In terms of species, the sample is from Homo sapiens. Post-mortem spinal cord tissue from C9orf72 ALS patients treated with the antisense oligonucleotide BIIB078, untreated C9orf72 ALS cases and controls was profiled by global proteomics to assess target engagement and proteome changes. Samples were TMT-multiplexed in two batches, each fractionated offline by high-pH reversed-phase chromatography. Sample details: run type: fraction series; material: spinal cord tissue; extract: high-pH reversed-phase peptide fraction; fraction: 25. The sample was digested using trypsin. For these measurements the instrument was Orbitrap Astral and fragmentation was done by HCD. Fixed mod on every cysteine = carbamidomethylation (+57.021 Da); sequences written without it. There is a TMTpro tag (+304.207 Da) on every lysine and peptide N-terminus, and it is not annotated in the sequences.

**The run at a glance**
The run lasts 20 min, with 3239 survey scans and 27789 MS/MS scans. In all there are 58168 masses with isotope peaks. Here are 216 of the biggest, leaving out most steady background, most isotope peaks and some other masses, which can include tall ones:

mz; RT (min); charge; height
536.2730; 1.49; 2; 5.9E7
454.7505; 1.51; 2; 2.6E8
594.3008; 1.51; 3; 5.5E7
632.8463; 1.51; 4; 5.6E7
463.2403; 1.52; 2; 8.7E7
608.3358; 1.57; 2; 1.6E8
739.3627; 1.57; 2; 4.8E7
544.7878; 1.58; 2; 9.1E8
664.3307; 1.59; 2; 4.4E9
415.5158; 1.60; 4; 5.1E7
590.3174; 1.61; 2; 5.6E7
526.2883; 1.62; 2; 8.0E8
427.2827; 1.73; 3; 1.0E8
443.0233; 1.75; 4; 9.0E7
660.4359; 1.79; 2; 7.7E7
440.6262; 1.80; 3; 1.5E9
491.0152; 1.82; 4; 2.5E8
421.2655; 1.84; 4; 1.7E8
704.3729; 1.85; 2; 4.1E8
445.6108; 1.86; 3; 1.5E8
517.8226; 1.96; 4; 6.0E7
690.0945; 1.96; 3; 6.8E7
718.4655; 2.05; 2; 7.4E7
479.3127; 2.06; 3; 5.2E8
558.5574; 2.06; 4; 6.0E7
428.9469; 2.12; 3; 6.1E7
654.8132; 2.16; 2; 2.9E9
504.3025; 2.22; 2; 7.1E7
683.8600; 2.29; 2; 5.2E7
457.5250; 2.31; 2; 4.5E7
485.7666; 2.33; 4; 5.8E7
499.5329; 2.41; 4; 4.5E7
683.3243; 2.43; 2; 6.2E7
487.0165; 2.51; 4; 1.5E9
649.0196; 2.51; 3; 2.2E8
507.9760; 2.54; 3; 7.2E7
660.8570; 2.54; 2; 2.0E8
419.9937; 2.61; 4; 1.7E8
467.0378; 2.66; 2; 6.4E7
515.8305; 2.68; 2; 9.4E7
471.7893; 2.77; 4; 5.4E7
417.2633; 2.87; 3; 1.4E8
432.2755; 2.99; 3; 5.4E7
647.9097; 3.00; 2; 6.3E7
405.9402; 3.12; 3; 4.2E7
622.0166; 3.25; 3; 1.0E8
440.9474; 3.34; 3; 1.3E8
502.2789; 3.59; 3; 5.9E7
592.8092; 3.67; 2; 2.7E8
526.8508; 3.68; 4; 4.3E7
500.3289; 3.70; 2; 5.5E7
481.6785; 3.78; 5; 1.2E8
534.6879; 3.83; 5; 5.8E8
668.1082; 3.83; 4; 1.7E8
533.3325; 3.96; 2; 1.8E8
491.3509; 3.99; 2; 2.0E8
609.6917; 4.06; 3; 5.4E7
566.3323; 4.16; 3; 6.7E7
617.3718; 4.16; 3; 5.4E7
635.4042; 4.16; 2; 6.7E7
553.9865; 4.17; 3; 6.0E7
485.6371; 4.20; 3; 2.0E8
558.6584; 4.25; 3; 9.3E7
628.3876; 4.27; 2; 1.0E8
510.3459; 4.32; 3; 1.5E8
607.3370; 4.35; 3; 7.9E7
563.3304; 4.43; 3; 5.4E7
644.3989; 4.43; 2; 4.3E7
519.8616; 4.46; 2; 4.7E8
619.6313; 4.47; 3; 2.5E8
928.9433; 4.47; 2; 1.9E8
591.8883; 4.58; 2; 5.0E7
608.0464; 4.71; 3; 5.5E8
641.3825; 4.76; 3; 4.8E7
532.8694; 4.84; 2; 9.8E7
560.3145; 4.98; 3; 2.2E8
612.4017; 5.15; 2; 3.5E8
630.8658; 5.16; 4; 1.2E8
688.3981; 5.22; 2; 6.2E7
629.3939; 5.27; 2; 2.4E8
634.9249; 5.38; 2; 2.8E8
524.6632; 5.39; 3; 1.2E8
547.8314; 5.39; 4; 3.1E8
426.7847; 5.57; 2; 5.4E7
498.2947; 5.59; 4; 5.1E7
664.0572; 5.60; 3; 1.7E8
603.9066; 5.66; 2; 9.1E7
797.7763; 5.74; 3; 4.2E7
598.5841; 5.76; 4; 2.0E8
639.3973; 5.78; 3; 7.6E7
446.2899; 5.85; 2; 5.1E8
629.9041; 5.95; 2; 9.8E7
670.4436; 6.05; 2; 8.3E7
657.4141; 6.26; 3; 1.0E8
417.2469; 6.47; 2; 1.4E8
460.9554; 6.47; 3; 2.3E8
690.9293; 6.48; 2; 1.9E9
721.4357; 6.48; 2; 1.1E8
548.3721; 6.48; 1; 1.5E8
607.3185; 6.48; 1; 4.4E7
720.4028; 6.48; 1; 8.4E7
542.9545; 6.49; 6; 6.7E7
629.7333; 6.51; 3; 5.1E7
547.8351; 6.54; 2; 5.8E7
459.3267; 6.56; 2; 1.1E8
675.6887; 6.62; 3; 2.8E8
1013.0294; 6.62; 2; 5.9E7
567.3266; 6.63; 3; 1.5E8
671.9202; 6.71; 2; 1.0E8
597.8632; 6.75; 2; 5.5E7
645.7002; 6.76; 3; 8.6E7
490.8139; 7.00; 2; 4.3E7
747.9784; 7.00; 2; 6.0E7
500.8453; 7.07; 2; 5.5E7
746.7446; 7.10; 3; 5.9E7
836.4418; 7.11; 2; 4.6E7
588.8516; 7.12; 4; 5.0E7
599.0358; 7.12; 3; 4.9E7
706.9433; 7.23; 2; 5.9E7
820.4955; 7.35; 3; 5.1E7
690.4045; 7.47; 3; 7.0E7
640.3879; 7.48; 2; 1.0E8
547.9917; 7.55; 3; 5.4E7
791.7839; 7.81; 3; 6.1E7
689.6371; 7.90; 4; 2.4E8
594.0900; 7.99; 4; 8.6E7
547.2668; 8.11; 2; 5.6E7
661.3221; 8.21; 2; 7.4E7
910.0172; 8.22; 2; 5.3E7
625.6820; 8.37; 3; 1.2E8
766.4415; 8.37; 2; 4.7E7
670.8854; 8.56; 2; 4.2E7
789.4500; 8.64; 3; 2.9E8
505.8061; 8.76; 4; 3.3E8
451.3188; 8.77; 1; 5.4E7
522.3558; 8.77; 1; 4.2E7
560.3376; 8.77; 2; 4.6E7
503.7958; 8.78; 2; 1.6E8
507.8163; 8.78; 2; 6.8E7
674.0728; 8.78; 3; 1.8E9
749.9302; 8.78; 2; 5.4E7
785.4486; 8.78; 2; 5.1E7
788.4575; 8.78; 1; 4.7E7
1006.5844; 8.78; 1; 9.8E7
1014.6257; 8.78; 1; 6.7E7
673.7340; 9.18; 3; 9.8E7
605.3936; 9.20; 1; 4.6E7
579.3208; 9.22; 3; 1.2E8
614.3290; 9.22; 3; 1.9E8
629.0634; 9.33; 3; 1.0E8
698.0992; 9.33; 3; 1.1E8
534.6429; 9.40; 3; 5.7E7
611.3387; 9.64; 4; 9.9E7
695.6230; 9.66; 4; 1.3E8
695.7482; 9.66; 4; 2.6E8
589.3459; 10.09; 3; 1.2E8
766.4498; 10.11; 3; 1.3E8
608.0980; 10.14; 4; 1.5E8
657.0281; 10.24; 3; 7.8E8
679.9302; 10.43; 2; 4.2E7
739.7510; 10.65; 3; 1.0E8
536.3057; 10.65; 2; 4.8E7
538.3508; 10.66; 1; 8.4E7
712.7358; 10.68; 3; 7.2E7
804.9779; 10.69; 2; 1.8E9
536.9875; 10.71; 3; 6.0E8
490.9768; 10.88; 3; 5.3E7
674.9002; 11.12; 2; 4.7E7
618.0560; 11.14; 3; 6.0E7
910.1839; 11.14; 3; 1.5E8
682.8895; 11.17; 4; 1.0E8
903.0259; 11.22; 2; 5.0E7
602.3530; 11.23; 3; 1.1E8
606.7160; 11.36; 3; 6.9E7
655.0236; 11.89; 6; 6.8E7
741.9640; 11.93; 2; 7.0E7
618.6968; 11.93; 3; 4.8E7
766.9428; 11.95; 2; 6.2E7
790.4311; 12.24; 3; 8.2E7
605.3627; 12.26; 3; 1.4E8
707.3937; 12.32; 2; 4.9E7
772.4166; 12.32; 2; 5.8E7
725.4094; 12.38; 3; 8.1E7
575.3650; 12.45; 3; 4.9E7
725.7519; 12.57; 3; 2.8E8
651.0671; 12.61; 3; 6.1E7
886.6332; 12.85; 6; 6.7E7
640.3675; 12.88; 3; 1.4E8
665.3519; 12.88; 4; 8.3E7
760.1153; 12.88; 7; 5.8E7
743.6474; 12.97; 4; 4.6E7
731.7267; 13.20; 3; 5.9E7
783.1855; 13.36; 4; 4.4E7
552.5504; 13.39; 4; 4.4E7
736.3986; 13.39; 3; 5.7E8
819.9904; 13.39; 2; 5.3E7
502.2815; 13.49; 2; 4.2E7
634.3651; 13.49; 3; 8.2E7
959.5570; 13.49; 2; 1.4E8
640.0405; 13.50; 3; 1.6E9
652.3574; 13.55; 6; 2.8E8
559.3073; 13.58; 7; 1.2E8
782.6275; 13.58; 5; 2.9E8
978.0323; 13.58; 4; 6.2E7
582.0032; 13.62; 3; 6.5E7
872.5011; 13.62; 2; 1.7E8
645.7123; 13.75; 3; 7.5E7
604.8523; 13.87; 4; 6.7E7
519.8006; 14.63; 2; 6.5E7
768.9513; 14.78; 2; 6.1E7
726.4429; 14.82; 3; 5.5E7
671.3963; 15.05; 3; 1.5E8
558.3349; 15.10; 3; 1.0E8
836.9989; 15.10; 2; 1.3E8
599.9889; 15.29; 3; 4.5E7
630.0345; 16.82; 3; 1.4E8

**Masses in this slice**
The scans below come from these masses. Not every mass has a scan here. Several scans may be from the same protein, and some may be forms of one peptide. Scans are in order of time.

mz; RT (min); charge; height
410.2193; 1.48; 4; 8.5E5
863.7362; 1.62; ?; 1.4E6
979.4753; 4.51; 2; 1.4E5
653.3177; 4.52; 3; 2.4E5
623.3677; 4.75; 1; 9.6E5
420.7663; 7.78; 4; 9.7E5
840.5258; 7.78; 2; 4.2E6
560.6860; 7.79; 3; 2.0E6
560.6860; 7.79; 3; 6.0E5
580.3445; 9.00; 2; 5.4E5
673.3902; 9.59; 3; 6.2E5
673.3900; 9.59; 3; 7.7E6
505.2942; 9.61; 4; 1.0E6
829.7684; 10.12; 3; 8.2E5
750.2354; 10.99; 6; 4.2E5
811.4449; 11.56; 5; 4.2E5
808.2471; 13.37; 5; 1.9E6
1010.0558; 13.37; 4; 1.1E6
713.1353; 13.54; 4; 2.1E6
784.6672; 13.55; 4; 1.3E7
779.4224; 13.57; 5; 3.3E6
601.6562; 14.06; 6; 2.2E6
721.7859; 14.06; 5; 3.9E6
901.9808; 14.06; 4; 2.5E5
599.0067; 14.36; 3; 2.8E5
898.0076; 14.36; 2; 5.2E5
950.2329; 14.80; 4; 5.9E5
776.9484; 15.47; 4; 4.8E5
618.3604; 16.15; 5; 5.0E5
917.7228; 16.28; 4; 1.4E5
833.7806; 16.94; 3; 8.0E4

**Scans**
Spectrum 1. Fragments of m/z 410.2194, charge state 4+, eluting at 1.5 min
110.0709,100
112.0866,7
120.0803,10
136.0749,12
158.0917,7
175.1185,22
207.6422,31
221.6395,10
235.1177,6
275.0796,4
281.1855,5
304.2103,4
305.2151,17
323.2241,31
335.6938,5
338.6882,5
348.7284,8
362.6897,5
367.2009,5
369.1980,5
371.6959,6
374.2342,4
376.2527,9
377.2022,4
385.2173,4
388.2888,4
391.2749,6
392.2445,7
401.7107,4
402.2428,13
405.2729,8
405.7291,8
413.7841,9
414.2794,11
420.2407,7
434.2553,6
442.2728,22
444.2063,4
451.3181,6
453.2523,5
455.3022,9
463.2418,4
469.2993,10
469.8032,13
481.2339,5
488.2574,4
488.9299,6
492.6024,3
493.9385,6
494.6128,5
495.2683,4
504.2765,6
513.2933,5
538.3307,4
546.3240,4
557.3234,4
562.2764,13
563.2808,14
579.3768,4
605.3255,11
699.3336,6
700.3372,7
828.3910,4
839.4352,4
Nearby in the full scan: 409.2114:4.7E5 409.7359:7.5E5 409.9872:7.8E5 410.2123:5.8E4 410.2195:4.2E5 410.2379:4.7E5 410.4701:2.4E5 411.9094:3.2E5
Assignments:
  175.1185 y1 +R
  504.2765 y4 +ETV
  605.3255 y5 +T
  371.6959 y6²⁺ +H
  839.4352 y7 +P
  442.2728 b1 +H
  221.6395 b1²⁺
  335.6938 b3²⁺ +VE
  158.0917 y1-NH3
  362.6897 y6-H2O²⁺
  414.2794 a1
  110.0709 imm(H)
  112.0866 imm(R-NH3)
  305.2151 tag ion
Top candidate: HVEEPHTETVR
Confidence: confident, 99%
Alternatives: n/a
From: Alpha-2-macroglobulin (A2M, P01023)

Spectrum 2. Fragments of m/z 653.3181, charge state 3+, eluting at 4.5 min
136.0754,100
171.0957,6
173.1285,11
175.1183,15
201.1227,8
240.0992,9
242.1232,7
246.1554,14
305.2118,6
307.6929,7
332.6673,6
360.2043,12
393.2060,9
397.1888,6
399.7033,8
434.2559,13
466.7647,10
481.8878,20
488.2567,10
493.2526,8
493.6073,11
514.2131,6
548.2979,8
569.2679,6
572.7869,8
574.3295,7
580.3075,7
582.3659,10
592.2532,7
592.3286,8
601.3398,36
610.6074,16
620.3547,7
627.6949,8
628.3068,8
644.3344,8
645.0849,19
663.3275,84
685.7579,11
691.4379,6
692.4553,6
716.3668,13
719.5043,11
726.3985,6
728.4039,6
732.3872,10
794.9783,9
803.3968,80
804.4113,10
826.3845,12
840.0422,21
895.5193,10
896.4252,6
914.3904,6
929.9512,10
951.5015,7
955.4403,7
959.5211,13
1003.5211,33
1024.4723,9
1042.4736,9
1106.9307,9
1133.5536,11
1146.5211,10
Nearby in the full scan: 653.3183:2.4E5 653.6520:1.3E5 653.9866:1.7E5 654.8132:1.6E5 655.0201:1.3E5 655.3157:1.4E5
Assignments:
  175.1183 y1 +R
  360.2043 y3 +QG
  488.2567 y4 +Q
  601.3398 y5 +L
  716.3668 y6 +D
  803.3968 y7 +S
  1003.5211 y9 +SI
  434.2559 b1 +E
  548.2979 b2 +N
  663.3275 b3 +D
  826.3845 b4 +Y
  955.4403 b5 +E
  1042.4736 b6 +S
  493.2526 y9-H2O²⁺
  173.1285 internal SI-CO
  201.1227 internal SI
  136.0754 imm(Y)
  305.2118 tag ion
Top candidate: ENDYESISDLQQGR
Confidence: confident, 99%
Alternatives: n/a
From: Phosphoprotein associated with glycosphingolipid-enriched microdomains 1 (PAG1, Q9NWQ8)

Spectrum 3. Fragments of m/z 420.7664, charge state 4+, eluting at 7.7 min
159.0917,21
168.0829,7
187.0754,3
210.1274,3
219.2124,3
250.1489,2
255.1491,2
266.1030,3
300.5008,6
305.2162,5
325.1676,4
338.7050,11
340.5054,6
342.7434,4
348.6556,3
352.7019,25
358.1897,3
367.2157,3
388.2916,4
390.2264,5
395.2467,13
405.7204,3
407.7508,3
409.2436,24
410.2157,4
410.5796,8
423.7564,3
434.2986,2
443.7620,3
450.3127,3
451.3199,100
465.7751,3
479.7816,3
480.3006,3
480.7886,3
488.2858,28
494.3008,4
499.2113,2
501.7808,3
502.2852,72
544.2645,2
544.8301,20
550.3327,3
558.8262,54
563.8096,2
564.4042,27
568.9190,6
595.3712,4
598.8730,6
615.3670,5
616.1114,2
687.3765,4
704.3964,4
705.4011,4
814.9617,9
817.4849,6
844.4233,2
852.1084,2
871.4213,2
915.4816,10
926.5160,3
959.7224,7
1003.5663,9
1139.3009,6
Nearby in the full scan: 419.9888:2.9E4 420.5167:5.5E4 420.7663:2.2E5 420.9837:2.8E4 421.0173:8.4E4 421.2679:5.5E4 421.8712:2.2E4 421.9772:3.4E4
Assignments:
  451.3199 y1 +K
  564.4042 y2 +L
  704.3964 b3 +RNE
  352.7019 b3²⁺
  817.4849 b4 +I
  409.2436 b4²⁺
  1003.5663 b5 +W
  502.2852 b5²⁺
  558.8262 b6²⁺ +L
  615.3670 b7²⁺ +L
  434.2986 y1-NH3
  544.8301 y6-NH3²⁺
  687.3765 b3-NH3
  159.0917 imm(W)
  305.2162 tag ion
Top candidate: RNEIWLLK
Confidence: probable, 95%
Alternatives: n/a
From: Heme-binding protein 1 (HEBP1, Q9NRV9)

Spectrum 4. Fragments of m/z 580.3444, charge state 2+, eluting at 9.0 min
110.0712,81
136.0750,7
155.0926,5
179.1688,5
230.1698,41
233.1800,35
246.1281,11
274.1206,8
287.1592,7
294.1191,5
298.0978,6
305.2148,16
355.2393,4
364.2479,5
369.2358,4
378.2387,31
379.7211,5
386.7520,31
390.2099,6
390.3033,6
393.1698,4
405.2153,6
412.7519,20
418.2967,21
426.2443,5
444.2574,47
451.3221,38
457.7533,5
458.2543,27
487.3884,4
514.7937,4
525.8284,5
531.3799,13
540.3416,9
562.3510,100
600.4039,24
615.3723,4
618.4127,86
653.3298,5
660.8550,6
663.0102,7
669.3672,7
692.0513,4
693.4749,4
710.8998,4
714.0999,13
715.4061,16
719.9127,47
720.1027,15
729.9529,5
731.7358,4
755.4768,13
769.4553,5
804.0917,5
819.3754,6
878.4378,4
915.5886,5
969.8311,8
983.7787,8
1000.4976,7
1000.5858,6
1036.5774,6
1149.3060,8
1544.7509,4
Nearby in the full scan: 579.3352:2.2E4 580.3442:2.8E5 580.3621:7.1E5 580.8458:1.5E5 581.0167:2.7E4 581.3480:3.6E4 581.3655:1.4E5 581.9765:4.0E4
Assignments:
  405.2153 y3 +CLL
  418.2967 b1 +L
  531.3799 b2 +L
  618.4127 b3 +S
  755.4768 b4 +H
  378.2387 b4²⁺
  458.2543 b5²⁺ +C
  514.7937 b6²⁺ +L
  600.4039 b3-H2O
  369.2358 b4-H2O²⁺
  390.3033 a1
  110.0712 imm(H)
  305.2148 tag ion
Top candidate: LLSHCLL
Confidence: probable, 95%
Alternatives: n/a
From: Hemoglobin subunit alpha (HBA1, P69905) (or a close relative)

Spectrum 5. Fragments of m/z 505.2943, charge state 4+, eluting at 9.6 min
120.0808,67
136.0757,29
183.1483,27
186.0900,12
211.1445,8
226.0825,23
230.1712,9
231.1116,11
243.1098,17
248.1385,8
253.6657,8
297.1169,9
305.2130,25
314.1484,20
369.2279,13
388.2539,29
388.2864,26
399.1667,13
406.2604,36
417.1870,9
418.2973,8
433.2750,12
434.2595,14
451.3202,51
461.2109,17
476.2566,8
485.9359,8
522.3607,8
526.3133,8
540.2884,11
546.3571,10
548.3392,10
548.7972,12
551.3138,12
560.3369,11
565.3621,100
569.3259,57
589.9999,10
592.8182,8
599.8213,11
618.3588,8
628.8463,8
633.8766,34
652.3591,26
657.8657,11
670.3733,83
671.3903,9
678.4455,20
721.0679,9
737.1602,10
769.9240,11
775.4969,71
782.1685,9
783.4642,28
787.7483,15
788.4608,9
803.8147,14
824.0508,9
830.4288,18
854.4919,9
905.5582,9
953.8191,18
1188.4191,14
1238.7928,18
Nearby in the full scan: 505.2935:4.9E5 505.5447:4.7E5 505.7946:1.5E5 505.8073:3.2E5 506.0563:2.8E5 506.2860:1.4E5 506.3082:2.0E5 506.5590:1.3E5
Assignments:
  451.3202 y1 +K
  565.3621 y2 +N
  678.4455 y3 +L
  775.4969 y4 +P
  388.2539 y4²⁺
  618.3588 y8²⁺
  406.2604 b1 +T
  569.3259 b2 +Y
  670.3733 b3 +T
  783.4642 b4 +I
  854.4919 b5 +A
  548.3392 y2-NH3
  551.3138 b2-H2O
  652.3591 b3-H2O
  183.1483 internal PL-CO
  211.1445 internal PL
  243.1098 internal NQ
  314.1484 internal ANQ
  461.2109 internal ANQF
  120.0808 imm(F)
  136.0757 imm(Y)
  305.2130 tag ion
Top candidate: TYTIANQFPLNK
Confidence: confident, 99%
Alternatives: n/a
From: Phenylalanine--tRNA ligase beta subunit (FARSB, Q9NSD9)

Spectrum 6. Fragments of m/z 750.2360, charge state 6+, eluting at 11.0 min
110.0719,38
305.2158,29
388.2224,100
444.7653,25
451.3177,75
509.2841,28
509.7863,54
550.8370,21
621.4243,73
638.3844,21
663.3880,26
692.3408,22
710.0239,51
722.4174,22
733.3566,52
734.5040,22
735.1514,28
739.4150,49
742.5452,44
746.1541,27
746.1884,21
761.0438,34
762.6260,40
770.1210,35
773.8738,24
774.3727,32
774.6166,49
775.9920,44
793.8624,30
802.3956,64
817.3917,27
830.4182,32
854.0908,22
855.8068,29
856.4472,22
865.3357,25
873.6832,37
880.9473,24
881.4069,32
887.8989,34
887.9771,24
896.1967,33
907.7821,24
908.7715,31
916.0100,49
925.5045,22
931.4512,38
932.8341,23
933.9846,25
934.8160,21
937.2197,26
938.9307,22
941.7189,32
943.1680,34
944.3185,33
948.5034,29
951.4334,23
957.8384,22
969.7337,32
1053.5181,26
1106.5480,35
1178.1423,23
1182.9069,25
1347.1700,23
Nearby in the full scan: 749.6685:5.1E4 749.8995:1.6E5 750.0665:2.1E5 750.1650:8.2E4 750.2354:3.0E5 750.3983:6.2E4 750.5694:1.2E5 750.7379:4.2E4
Assignments:
  451.3177 y1 +K
  621.4243 y3 +GL
  734.5040 y4 +L
  638.3844 b3 +SFV
  388.2224 b4²⁺ +H
  444.7653 b5²⁺ +L
  509.2841 b6²⁺ +E
  856.4472 b12²⁺
  1106.5480 b26³⁺
  110.0719 imm(H)
  509.7863 b6²⁺+i
Top candidate: SFVHLEPMSHELPCGHTQTVQAHYILNGGTLLGLK at M+3
Confidence: probable, 90%
Alternatives: n/a
From: Alpha-2-macroglobulin (A2M, P01023)

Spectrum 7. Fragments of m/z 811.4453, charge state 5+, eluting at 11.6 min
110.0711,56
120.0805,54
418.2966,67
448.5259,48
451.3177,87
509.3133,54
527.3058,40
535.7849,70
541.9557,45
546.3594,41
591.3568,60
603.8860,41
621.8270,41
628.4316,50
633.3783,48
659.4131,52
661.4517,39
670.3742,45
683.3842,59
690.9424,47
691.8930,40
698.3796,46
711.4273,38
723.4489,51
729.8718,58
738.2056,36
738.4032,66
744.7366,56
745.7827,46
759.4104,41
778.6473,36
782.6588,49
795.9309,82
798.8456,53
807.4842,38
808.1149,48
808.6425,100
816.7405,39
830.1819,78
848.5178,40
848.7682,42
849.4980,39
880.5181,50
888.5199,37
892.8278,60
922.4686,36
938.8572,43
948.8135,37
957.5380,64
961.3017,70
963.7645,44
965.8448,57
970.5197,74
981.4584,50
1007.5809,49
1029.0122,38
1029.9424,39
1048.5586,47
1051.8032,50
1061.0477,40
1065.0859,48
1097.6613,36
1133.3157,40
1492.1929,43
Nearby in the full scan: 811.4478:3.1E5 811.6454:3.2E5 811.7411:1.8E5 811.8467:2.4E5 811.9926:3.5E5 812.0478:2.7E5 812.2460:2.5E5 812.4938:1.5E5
Assignments:
  451.3177 y1 +K
  659.4131 y3 +AH
  691.8930 y10²⁺
  603.8860 b6²⁺
  711.4273 b8²⁺ +TN
  1007.5809 b14²⁺
  1065.0859 b15²⁺ +D
  759.4104 b16³⁺ +M[Oxidation]
  683.3842 y10-NH3²⁺
  110.0711 imm(H)
Top candidate: KVADALTNAVAHVDDM[Oxidation]PNALSALSDLHAHK
Confidence: probable, 90%
Alternatives: n/a
From: Hemoglobin subunit alpha (HBA1, P69905) (or a close relative)

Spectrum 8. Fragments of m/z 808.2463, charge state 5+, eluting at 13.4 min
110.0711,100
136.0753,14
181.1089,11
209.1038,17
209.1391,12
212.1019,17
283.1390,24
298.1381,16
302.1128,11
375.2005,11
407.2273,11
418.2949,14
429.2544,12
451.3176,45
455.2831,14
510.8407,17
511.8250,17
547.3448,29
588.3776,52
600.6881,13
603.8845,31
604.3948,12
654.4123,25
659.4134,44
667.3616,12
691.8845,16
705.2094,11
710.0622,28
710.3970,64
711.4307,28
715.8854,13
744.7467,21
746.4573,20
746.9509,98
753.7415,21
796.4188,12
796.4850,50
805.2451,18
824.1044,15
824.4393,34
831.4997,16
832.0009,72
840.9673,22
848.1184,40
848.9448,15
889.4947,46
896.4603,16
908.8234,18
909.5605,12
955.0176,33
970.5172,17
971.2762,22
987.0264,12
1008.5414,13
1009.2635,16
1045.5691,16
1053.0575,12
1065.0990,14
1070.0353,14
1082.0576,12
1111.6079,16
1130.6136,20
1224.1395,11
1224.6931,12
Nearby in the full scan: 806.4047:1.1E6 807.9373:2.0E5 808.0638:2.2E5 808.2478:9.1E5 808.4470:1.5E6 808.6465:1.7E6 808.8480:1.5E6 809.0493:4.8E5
Against scan 7, the neutral mass is about 15.99 Da lighter. Shared peaks include that scan's b6²⁺, b8²⁺, b15²⁺, y1, y3 and y10²⁺.
Assignments:
  451.3176 y1 +K
  588.3776 y2 +H
  659.4134 y3 +A
  796.4850 y4 +H
  909.5605 y5 +L
  455.2831 y5²⁺
  1111.6079 y7 +SD
  1224.6931 y8 +L
  691.8845 y10²⁺ +SA
  840.9673 y13²⁺ +NAL
  889.4947 y14²⁺ +P
  955.0176 y15²⁺ +M
  1070.0353 y17²⁺ +DD
  511.8250 b4²⁺
  547.3448 b5²⁺ +A
  603.8845 b6²⁺ +L
  654.4123 b7²⁺ +T
  711.4307 b8²⁺ +N
  746.9509 b9²⁺ +A
  832.0009 b11²⁺ +VA
  600.6881 b12³⁺ +H
  1065.0990 b15²⁺ +VDD
  710.3970 b15³⁺
  1130.6136 b16²⁺ +M
  824.4393 b18³⁺ +PN
  848.1184 b19³⁺ +A
  181.1089 internal AH-CO
  209.1038 internal AH
  212.1019 internal PN
  283.1390 internal PNA
  110.0711 imm(H)
Top candidate: KVADALTNAVAHVDDMPNALSALSDLHAHK
Confidence: confident, 99%
Alternatives: n/a
From: Hemoglobin subunit alpha (HBA1, P69905) (or a close relative)

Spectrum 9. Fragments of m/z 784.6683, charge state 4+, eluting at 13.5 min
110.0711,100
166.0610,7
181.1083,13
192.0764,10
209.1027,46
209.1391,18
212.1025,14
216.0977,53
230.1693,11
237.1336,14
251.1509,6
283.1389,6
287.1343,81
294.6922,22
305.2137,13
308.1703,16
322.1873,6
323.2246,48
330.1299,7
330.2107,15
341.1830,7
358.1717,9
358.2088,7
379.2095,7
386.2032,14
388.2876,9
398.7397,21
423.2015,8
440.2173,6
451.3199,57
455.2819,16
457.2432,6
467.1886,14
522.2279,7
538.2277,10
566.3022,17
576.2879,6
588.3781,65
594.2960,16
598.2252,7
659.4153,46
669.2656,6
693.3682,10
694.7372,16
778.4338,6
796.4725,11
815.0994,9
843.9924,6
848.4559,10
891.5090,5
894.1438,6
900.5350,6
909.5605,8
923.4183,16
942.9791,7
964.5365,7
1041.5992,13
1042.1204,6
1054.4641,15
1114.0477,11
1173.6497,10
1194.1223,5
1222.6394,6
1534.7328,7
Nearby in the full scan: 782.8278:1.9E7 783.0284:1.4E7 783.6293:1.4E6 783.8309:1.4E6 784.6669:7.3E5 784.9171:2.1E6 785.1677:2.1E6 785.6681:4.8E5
Compared with scan 8, this peptide measures about 901.55 Da lighter. Shared peaks include scan 8's y1, y2, y3, y4, y5 and y5²⁺.
Assignments:
  451.3199 y1 +K
  588.3781 y2 +H
  294.6922 y2²⁺
  659.4153 y3 +A
  330.2107 y3²⁺
  796.4725 y4 +H
  398.7397 y4²⁺
  909.5605 y5 +L
  455.2819 y5²⁺
  1114.0477 b19²⁺
  283.1389 internal PNA
  308.1703 internal VAH
  322.1873 internal LHA
  330.1299 internal VDD
  379.2095 internal AVAH
  386.2032 internal NALS
  467.1886 internal HVDD
  110.0711 imm(H)
  305.2137 tag ion
Top candidate: TNAVAHVDDMPNALSALSDLHAHK
Confidence: possible, 60%
Alternatives: n/a
From: Hemoglobin subunit alpha (HBA1, P69905) (or a close relative), if the peptide is right

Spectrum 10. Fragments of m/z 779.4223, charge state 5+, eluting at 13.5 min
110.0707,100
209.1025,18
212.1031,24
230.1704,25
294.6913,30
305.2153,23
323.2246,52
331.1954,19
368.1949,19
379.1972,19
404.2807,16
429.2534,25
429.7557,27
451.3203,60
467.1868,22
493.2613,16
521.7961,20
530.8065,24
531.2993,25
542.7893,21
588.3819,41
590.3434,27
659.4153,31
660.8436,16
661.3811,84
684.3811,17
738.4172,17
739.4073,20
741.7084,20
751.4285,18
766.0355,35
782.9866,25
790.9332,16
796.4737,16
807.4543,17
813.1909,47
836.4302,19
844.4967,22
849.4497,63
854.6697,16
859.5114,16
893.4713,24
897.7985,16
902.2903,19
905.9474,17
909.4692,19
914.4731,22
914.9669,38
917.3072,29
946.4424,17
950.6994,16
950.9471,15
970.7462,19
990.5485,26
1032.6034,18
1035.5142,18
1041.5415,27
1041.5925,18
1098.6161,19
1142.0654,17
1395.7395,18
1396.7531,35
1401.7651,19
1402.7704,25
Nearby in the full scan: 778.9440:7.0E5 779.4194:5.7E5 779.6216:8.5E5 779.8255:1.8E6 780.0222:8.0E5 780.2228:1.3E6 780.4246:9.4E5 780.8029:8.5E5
Assignments:
  404.2807 b1 +V
  590.3434 b3 +AD
  661.3811 b4 +A
  990.5485 b7 +LTN[Deamidated]
  110.0707 imm(H)
  305.2153 tag ion
Top candidate: VADALTN[Deamidated]AVAHVDDM[Oxidation]PNALSALSDLHAHKLR at M+2
Confidence: unlikely, 20%
Alternatives: VADALTNAVAHVDDM[Oxidation]PNALSALSDLHAHKLR at M+3, unlikely, 10%
Deamidation and a 13C precursor both add about 1 Da.
From: Hemoglobin subunit alpha (HBA1, P69905) (or a close relative), if the peptide is right

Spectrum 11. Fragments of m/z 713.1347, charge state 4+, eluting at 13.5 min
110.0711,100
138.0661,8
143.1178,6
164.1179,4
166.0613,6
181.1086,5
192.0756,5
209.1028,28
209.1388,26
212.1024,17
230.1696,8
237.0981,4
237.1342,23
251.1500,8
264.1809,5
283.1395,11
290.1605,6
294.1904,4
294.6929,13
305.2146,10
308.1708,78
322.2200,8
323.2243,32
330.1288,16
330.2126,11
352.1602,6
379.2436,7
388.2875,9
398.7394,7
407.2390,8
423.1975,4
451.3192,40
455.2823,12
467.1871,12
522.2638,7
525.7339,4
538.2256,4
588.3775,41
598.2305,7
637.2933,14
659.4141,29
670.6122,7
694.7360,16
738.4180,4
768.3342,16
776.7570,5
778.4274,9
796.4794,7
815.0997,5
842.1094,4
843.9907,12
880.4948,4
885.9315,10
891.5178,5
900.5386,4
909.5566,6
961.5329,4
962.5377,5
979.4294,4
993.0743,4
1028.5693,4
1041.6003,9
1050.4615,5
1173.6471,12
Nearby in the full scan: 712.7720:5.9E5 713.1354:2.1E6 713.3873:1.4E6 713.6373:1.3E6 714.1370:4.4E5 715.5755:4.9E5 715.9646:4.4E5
Against scan 8, this peptide measures about 1187.69 Da lighter. Shared peaks include that scan's y1, y2, y3, y4, y5 and y5²⁺.
Assignments:
  451.3192 y1 +K
  588.3775 y2 +H
  294.6929 y2²⁺
  659.4141 y3 +A
  330.2126 y3²⁺
  796.4794 y4 +H
  398.7394 y4²⁺
  909.5566 y5 +L
  455.2823 y5²⁺
  880.4948 y14-H2O²⁺
  283.1395 internal PNA
  308.1708 internal AHV
  330.1288 internal VDD
  352.1602 internal HVD
  423.1975 internal AHVD
  467.1871 internal HVDD
  110.0711 imm(H)
  305.2146 tag ion
Top candidate: VAHVDDMPNALSALSDLHAHK
Confidence: likely, 75%
Alternatives: n/a
From: Hemoglobin subunit alpha (HBA1, P69905) (or a close relative), if the peptide is right

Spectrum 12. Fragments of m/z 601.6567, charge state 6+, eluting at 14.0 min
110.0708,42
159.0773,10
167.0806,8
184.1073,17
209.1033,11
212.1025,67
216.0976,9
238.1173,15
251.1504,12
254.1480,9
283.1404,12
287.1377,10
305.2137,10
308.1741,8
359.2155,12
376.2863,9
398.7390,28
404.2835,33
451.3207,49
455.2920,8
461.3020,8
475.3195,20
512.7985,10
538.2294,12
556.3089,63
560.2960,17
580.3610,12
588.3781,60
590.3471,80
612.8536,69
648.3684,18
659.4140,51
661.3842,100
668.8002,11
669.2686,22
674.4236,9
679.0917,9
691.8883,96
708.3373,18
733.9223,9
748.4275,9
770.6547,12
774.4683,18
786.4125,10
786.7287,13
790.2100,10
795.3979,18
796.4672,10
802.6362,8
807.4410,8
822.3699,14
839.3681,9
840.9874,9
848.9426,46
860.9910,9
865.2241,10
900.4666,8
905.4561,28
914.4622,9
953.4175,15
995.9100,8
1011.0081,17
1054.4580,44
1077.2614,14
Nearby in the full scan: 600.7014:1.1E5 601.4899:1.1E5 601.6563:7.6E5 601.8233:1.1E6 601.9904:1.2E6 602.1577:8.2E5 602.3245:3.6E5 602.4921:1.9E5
Relative to scan 8, this peptide measures about 432.30 Da lighter. Shared peaks include scan 8's y1, y2, y3, y4, y5²⁺ and y10²⁺. Shifted by that mass, divided by the ion's charge: that scan's b15²⁺ to 848.9426 (b14²⁺ here), b16²⁺ to 914.4622 (b15²⁺ here).
Assignments:
  451.3207 y1 +K
  588.3781 y2 +H
  659.4140 y3 +A
  796.4672 y4 +H
  398.7390 y4²⁺
  455.2920 y5²⁺ +L
  512.7985 y6²⁺ +D
  556.3089 y7²⁺ +S
  612.8536 y8²⁺ +L
  648.3684 y9²⁺ +A
  691.8883 y10²⁺ +S
  748.4275 y11²⁺ +L
  404.2835 b1 +V
  475.3195 b2 +A
  590.3471 b3 +D
  661.3842 b4 +A
  774.4683 b5 +L
  733.9223 b12²⁺
  848.9426 b14²⁺ +DD
  914.4622 b15²⁺ +M
  905.4561 b15-H2O²⁺
  1011.0081 b17-H2O²⁺
  376.2863 a1
  159.0773 internal SA
  184.1073 internal PN-CO
  209.1033 internal AH
  212.1025 internal PN
  216.0976 internal TN
  251.1504 internal LH
  283.1404 internal PNA
  308.1741 internal VAH
  110.0708 imm(H)
  305.2137 tag ion
Top candidate: VADALTNAVAHVDDMPNALSALSDLHAHK
Confidence: confident, 99%
Alternatives: n/a
From: Hemoglobin subunit alpha (HBA1, P69905) (or a close relative)

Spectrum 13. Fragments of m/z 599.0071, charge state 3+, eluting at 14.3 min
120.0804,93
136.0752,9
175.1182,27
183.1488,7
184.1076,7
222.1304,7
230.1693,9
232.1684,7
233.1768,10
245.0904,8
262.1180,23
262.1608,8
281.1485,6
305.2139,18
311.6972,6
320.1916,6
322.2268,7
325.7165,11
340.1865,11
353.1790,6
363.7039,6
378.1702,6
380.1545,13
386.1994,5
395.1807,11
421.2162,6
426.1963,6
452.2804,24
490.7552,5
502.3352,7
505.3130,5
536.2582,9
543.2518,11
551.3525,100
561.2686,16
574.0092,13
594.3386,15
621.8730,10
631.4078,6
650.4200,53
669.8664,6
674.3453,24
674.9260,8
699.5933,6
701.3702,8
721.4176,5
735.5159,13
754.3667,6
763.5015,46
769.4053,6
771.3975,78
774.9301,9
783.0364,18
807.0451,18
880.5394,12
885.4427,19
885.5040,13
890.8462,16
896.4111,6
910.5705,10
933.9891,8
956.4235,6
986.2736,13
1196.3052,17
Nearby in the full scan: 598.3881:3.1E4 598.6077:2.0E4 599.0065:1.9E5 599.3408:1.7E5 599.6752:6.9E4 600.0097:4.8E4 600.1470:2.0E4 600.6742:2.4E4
Assignments:
  175.1182 y1 +R
  561.2686 y4 +EQE
  674.3453 y5 +L
  771.3975 y6 +P
  386.1994 y6²⁺
  885.4427 y7 +N
  452.2804 b1 +F
  551.3525 b2 +V
  650.4200 b3 +V
  763.5015 b4 +L
  910.5705 b5 +F
  543.2518 y4-H2O
  754.3667 y6-NH3
  262.1180 internal FN
  340.1865 internal PLE
  120.0804 imm(F)
  305.2139 tag ion
Top candidate: FVVLFNPLEQER
Confidence: confident, 99%
Alternatives: n/a
From: Alpha-mannosidase 2x (MAN2A2, P49641)

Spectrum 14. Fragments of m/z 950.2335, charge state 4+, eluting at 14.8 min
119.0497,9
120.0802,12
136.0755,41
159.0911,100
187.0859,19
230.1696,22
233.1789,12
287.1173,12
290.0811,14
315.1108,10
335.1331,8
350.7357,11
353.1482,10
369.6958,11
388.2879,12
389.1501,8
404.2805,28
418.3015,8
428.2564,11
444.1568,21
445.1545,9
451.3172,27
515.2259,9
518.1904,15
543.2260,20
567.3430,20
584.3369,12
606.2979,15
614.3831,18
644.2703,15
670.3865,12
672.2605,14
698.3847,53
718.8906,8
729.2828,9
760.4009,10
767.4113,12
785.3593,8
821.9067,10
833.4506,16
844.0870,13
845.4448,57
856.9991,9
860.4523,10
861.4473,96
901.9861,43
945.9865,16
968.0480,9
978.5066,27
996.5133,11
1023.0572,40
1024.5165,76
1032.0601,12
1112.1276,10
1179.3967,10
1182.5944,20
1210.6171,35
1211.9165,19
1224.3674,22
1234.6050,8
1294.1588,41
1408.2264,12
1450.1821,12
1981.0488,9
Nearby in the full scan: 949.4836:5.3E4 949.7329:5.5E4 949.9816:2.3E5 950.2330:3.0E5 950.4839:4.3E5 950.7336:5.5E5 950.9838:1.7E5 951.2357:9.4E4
Assignments:
  451.3172 y1 +K
  614.3831 y2 +Y
  767.4113 y9²⁺
  845.4448 y11²⁺ +GV
  901.9861 y12²⁺ +L
  1023.0572 y14²⁺ +EI
  1294.1588 y19²⁺
  404.2805 b1 +V
  567.3430 b2 +Y
  698.3847 b3 +M
  861.4473 b4 +Y
  1024.5165 b5 +Y
  1210.6171 b17²⁺
  670.3865 a3
  833.4506 a4
  996.5133 a5
  290.0811 internal CE
  315.1108 internal PGC
  389.1501 internal CEV
  444.1568 internal PGCE
  518.1904 internal CEVE
  672.2605 internal PGCEVE
  136.0755 imm(Y)
  159.0911 imm(W)
Top candidate: VYMYYWPGCEVEILGVRPTYCLEYK at M+1
Confidence: confident, 99%
Alternatives: n/a
From: Glycerophosphocholine cholinephosphodiesterase ENPP6 (ENPP6, Q6UWR7)

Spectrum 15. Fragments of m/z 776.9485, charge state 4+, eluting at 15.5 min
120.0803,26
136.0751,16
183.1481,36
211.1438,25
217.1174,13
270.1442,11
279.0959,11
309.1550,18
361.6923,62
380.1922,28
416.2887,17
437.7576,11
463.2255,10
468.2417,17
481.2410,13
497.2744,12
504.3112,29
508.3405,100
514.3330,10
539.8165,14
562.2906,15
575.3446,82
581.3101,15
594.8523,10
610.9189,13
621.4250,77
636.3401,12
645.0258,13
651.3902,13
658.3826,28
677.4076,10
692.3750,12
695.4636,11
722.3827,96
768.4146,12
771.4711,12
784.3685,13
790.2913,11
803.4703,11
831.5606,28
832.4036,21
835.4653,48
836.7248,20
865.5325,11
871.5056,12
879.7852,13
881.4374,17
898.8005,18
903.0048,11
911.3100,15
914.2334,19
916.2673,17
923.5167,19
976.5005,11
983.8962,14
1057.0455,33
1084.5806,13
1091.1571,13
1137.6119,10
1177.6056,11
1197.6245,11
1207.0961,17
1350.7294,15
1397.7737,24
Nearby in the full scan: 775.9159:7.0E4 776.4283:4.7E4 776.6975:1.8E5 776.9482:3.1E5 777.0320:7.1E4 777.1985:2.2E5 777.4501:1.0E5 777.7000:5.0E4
Assignments:
  508.3405 y2 +GK
  621.4250 y3 +I
  831.5606 y5 +PI
  416.2887 y5²⁺
  504.3112 b3 +GAA
  575.3446 b4 +A
  722.3827 b5 +M[Oxidation]
  835.4653 b6 +I
  658.3826 b5-CH4SO
  771.4711 b6-CH4SO
  1197.6245 b10-H2O
  1084.5806 b19-H2O²⁺
Top candidate: GAAAM[Oxidation]IPGPQ[Deamidated]TVATEIRSLSPIIGK at M+1
Confidence: likely, 75%
Alternatives: GAAAM[Oxidation]IPGPQTVATEIRSLSPIIGK at M+2, unlikely, 10%
Deamidation and a 13C precursor both add about 1 Da.
From: Band 4.1-like protein 1 (EPB41L1, Q9H4G0)

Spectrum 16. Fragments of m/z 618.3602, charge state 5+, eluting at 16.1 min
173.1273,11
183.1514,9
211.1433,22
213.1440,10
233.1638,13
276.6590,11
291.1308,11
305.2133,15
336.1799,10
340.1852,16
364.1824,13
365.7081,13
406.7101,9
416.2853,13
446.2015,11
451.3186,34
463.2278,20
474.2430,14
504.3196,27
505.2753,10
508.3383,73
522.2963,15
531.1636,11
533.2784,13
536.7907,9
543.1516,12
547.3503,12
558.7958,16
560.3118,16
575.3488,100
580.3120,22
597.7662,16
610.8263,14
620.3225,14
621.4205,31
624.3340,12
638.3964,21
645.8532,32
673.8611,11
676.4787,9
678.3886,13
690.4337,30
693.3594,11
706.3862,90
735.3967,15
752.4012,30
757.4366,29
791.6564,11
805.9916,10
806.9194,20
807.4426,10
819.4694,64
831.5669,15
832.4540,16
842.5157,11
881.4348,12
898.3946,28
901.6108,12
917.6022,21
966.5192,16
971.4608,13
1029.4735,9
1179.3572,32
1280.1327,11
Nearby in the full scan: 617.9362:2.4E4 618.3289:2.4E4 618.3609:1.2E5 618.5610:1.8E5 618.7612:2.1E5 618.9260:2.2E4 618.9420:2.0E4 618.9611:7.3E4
Assignments:
  451.3186 y1 +K
  508.3383 y2 +G
  621.4205 y3 +I
  831.5669 y5 +PI
  416.2853 y5²⁺
  504.3196 b3 +GAA
  575.3488 b4 +A
  706.3862 b5 +M
  819.4694 b6 +I
  547.3503 a4
  678.3886 a5
  305.2133 tag ion
Top candidate: GAAAMIPGPQ[Deamidated]TVATEIRSLSPIIGK
Confidence: probable, 85%
Alternatives: GAAAMIPGPQTVATEIRSLSPIIGK at M+1, unlikely, 5%
Deamidation and a 13C precursor both add about 1 Da.
From: Band 4.1-like protein 1 (EPB41L1, Q9H4G0)

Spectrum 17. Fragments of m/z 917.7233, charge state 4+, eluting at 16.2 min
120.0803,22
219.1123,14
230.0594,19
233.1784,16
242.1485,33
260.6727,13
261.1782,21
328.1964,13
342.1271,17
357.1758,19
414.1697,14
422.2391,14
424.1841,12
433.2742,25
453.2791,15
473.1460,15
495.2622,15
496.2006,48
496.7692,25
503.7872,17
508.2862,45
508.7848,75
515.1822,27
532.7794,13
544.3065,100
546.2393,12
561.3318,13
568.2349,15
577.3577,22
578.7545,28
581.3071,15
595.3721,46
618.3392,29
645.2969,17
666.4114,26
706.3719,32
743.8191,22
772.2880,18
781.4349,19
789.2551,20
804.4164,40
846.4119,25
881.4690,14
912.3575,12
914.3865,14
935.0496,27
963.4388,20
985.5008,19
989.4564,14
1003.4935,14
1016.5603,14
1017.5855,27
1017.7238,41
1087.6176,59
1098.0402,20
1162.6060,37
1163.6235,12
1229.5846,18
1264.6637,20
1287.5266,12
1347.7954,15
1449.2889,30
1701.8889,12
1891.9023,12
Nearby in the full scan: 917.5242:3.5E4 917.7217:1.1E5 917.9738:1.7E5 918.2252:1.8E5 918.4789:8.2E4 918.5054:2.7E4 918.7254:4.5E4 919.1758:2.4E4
Assignments:
  595.3721 y3 +GSK
  666.4114 y4 +A
  781.4349 y5 +D
  532.7794 y8²⁺ +GPE
  581.3071 y9²⁺ +P
  433.2742 b1 +Q
  561.3318 b2 +Q
  804.4164 b4 +QD
  1016.5603 b6 +LV
  1087.6176 b7 +A
  260.6727 y2-H2O²⁺
  577.3577 y3-H2O
  495.2622 y7-H2O²⁺
  544.3065 b2-NH3
  342.1271 internal PED
  357.1758 internal QDL
  496.2006 internal PGPED
  120.0803 imm(F)
Top candidate: QQQDLVAFLQLVGCSLQGGCPGPEDAGSK
Confidence: probable, 90%
Alternatives: n/a
From: Gasdermin-E (GSDME, O60443)

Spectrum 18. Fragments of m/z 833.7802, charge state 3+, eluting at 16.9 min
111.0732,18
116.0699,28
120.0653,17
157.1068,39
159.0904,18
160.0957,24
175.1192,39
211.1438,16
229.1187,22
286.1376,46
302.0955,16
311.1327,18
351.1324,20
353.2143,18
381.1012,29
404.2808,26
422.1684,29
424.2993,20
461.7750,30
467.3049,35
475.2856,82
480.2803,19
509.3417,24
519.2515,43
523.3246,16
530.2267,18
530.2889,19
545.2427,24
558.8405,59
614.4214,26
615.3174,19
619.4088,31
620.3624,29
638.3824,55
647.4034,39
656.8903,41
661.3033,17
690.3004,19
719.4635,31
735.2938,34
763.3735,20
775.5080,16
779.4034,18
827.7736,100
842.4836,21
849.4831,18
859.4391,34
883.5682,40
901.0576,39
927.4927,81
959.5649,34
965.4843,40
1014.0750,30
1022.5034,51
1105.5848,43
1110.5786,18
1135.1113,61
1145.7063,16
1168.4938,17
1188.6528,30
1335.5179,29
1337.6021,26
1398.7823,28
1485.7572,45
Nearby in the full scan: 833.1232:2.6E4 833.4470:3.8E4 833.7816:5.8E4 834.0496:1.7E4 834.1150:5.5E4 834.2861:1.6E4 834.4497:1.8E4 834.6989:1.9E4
Assignments:
  175.1192 y1 +R
  519.2515 y4 +TEN
  779.4034 y6 +FI
  965.4843 y7 +W
  1022.5034 y8 +G
  1337.6021 y11 +ADE
  638.3824 b3 +FVS
  157.1068 y1-H2O
  827.7736 p-NH3³⁺
  286.1376 internal VAD
  302.0955 internal DEG
  159.0904 imm(W)
Top candidate: FVSPLTLVADEGWFITENR at M+1
Confidence: probable, 90%
Alternatives: n/a
From: Glycerophosphocholine cholinephosphodiesterase ENPP6 (ENPP6, Q6UWR7)

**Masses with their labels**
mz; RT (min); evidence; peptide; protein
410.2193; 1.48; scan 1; HVEEPHTETVR; A2M
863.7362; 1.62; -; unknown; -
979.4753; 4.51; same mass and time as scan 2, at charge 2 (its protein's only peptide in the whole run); ENDYESISDLQQGR; PAG1 (rests on one peptide)
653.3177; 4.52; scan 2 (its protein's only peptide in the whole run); ENDYESISDLQQGR; PAG1 (rests on one peptide)
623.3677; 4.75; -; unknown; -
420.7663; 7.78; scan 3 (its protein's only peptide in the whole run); RNEIWLLK; HEBP1 (rests on one peptide)
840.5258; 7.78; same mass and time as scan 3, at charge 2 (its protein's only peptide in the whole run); RNEIWLLK; HEBP1 (rests on one peptide)
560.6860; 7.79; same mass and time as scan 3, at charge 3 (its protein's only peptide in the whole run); RNEIWLLK; HEBP1 (rests on one peptide)
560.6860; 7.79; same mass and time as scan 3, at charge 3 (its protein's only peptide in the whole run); RNEIWLLK; HEBP1 (rests on one peptide)
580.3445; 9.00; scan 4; LLSHCLL; HBA1 (or a close relative)
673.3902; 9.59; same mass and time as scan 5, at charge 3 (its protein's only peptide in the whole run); TYTIANQFPLNK; FARSB (rests on one peptide)
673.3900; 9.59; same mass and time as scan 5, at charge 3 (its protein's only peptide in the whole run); TYTIANQFPLNK; FARSB (rests on one peptide)
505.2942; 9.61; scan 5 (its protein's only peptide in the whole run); TYTIANQFPLNK; FARSB (rests on one peptide)
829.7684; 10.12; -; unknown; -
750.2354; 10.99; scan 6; SFVHLEPMSHELPCGHTQTVQAHYILNGGTLLGLK at M+3; A2M
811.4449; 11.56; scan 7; KVADALTNAVAHVDDM[Oxidation]PNALSALSDLHAHK; HBA1 (or a close relative)
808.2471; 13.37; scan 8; KVADALTNAVAHVDDMPNALSALSDLHAHK; HBA1 (or a close relative)
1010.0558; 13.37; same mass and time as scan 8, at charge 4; KVADALTNAVAHVDDMPNALSALSDLHAHK; HBA1 (or a close relative)
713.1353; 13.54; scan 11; VAHVDDMPNALSALSDLHAHK (uncertain); HBA1 (or a close relative), if the peptide is right
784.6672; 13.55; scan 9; TNAVAHVDDMPNALSALSDLHAHK (uncertain); HBA1 (or a close relative), if the peptide is right
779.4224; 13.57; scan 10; VADALTN[Deamidated]AVAHVDDM[Oxidation]PNALSALSDLHAHKLR at M+2 (only a guess); HBA1 (or a close relative), if the peptide is right
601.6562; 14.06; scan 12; VADALTNAVAHVDDMPNALSALSDLHAHK; HBA1 (or a close relative)
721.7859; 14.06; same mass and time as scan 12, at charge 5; VADALTNAVAHVDDMPNALSALSDLHAHK; HBA1 (or a close relative)
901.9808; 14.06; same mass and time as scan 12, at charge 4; VADALTNAVAHVDDMPNALSALSDLHAHK; HBA1 (or a close relative)
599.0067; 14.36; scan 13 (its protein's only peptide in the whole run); FVVLFNPLEQER; MAN2A2 (rests on one peptide)
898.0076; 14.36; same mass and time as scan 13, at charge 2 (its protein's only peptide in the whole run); FVVLFNPLEQER; MAN2A2 (rests on one peptide)
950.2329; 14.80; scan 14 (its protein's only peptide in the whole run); VYMYYWPGCEVEILGVRPTYCLEYK at M+1; ENPP6 (rests on one peptide)
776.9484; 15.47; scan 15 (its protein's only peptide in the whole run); GAAAM[Oxidation]IPGPQ[Deamidated]TVATEIRSLSPIIGK at M+1 (uncertain); EPB41L1 (rests on one peptide)
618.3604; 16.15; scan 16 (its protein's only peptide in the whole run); GAAAMIPGPQ[Deamidated]TVATEIRSLSPIIGK; EPB41L1 (rests on one peptide)
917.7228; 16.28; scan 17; QQQDLVAFLQLVGCSLQGGCPGPEDAGSK; GSDME
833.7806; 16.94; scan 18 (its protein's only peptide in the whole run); FVSPLTLVADEGWFITENR at M+1; ENPP6 (rests on one peptide)

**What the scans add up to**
- Scans 1 and 6: 2 peptides of Alpha-2-macroglobulin (A2M, P01023). These scans cover residues 457-491 and 722-732 of its 1474 residues.
- Scans 4, 7, 8 and 12: 3 peptides of Hemoglobin subunit alpha (HBA1, P69905). These scans cover residues 62-91 and 101-107 of its 142 residues. 1 of the peptides could also come from a close relative. Scans 9, 10 and 11 may belong here too.
- Scans 14 and 18: 2 peptides of Glycerophosphocholine cholinephosphodiesterase ENPP6 (ENPP6, Q6UWR7). These scans cover residues 134-158 and 315-333 of its 440 residues.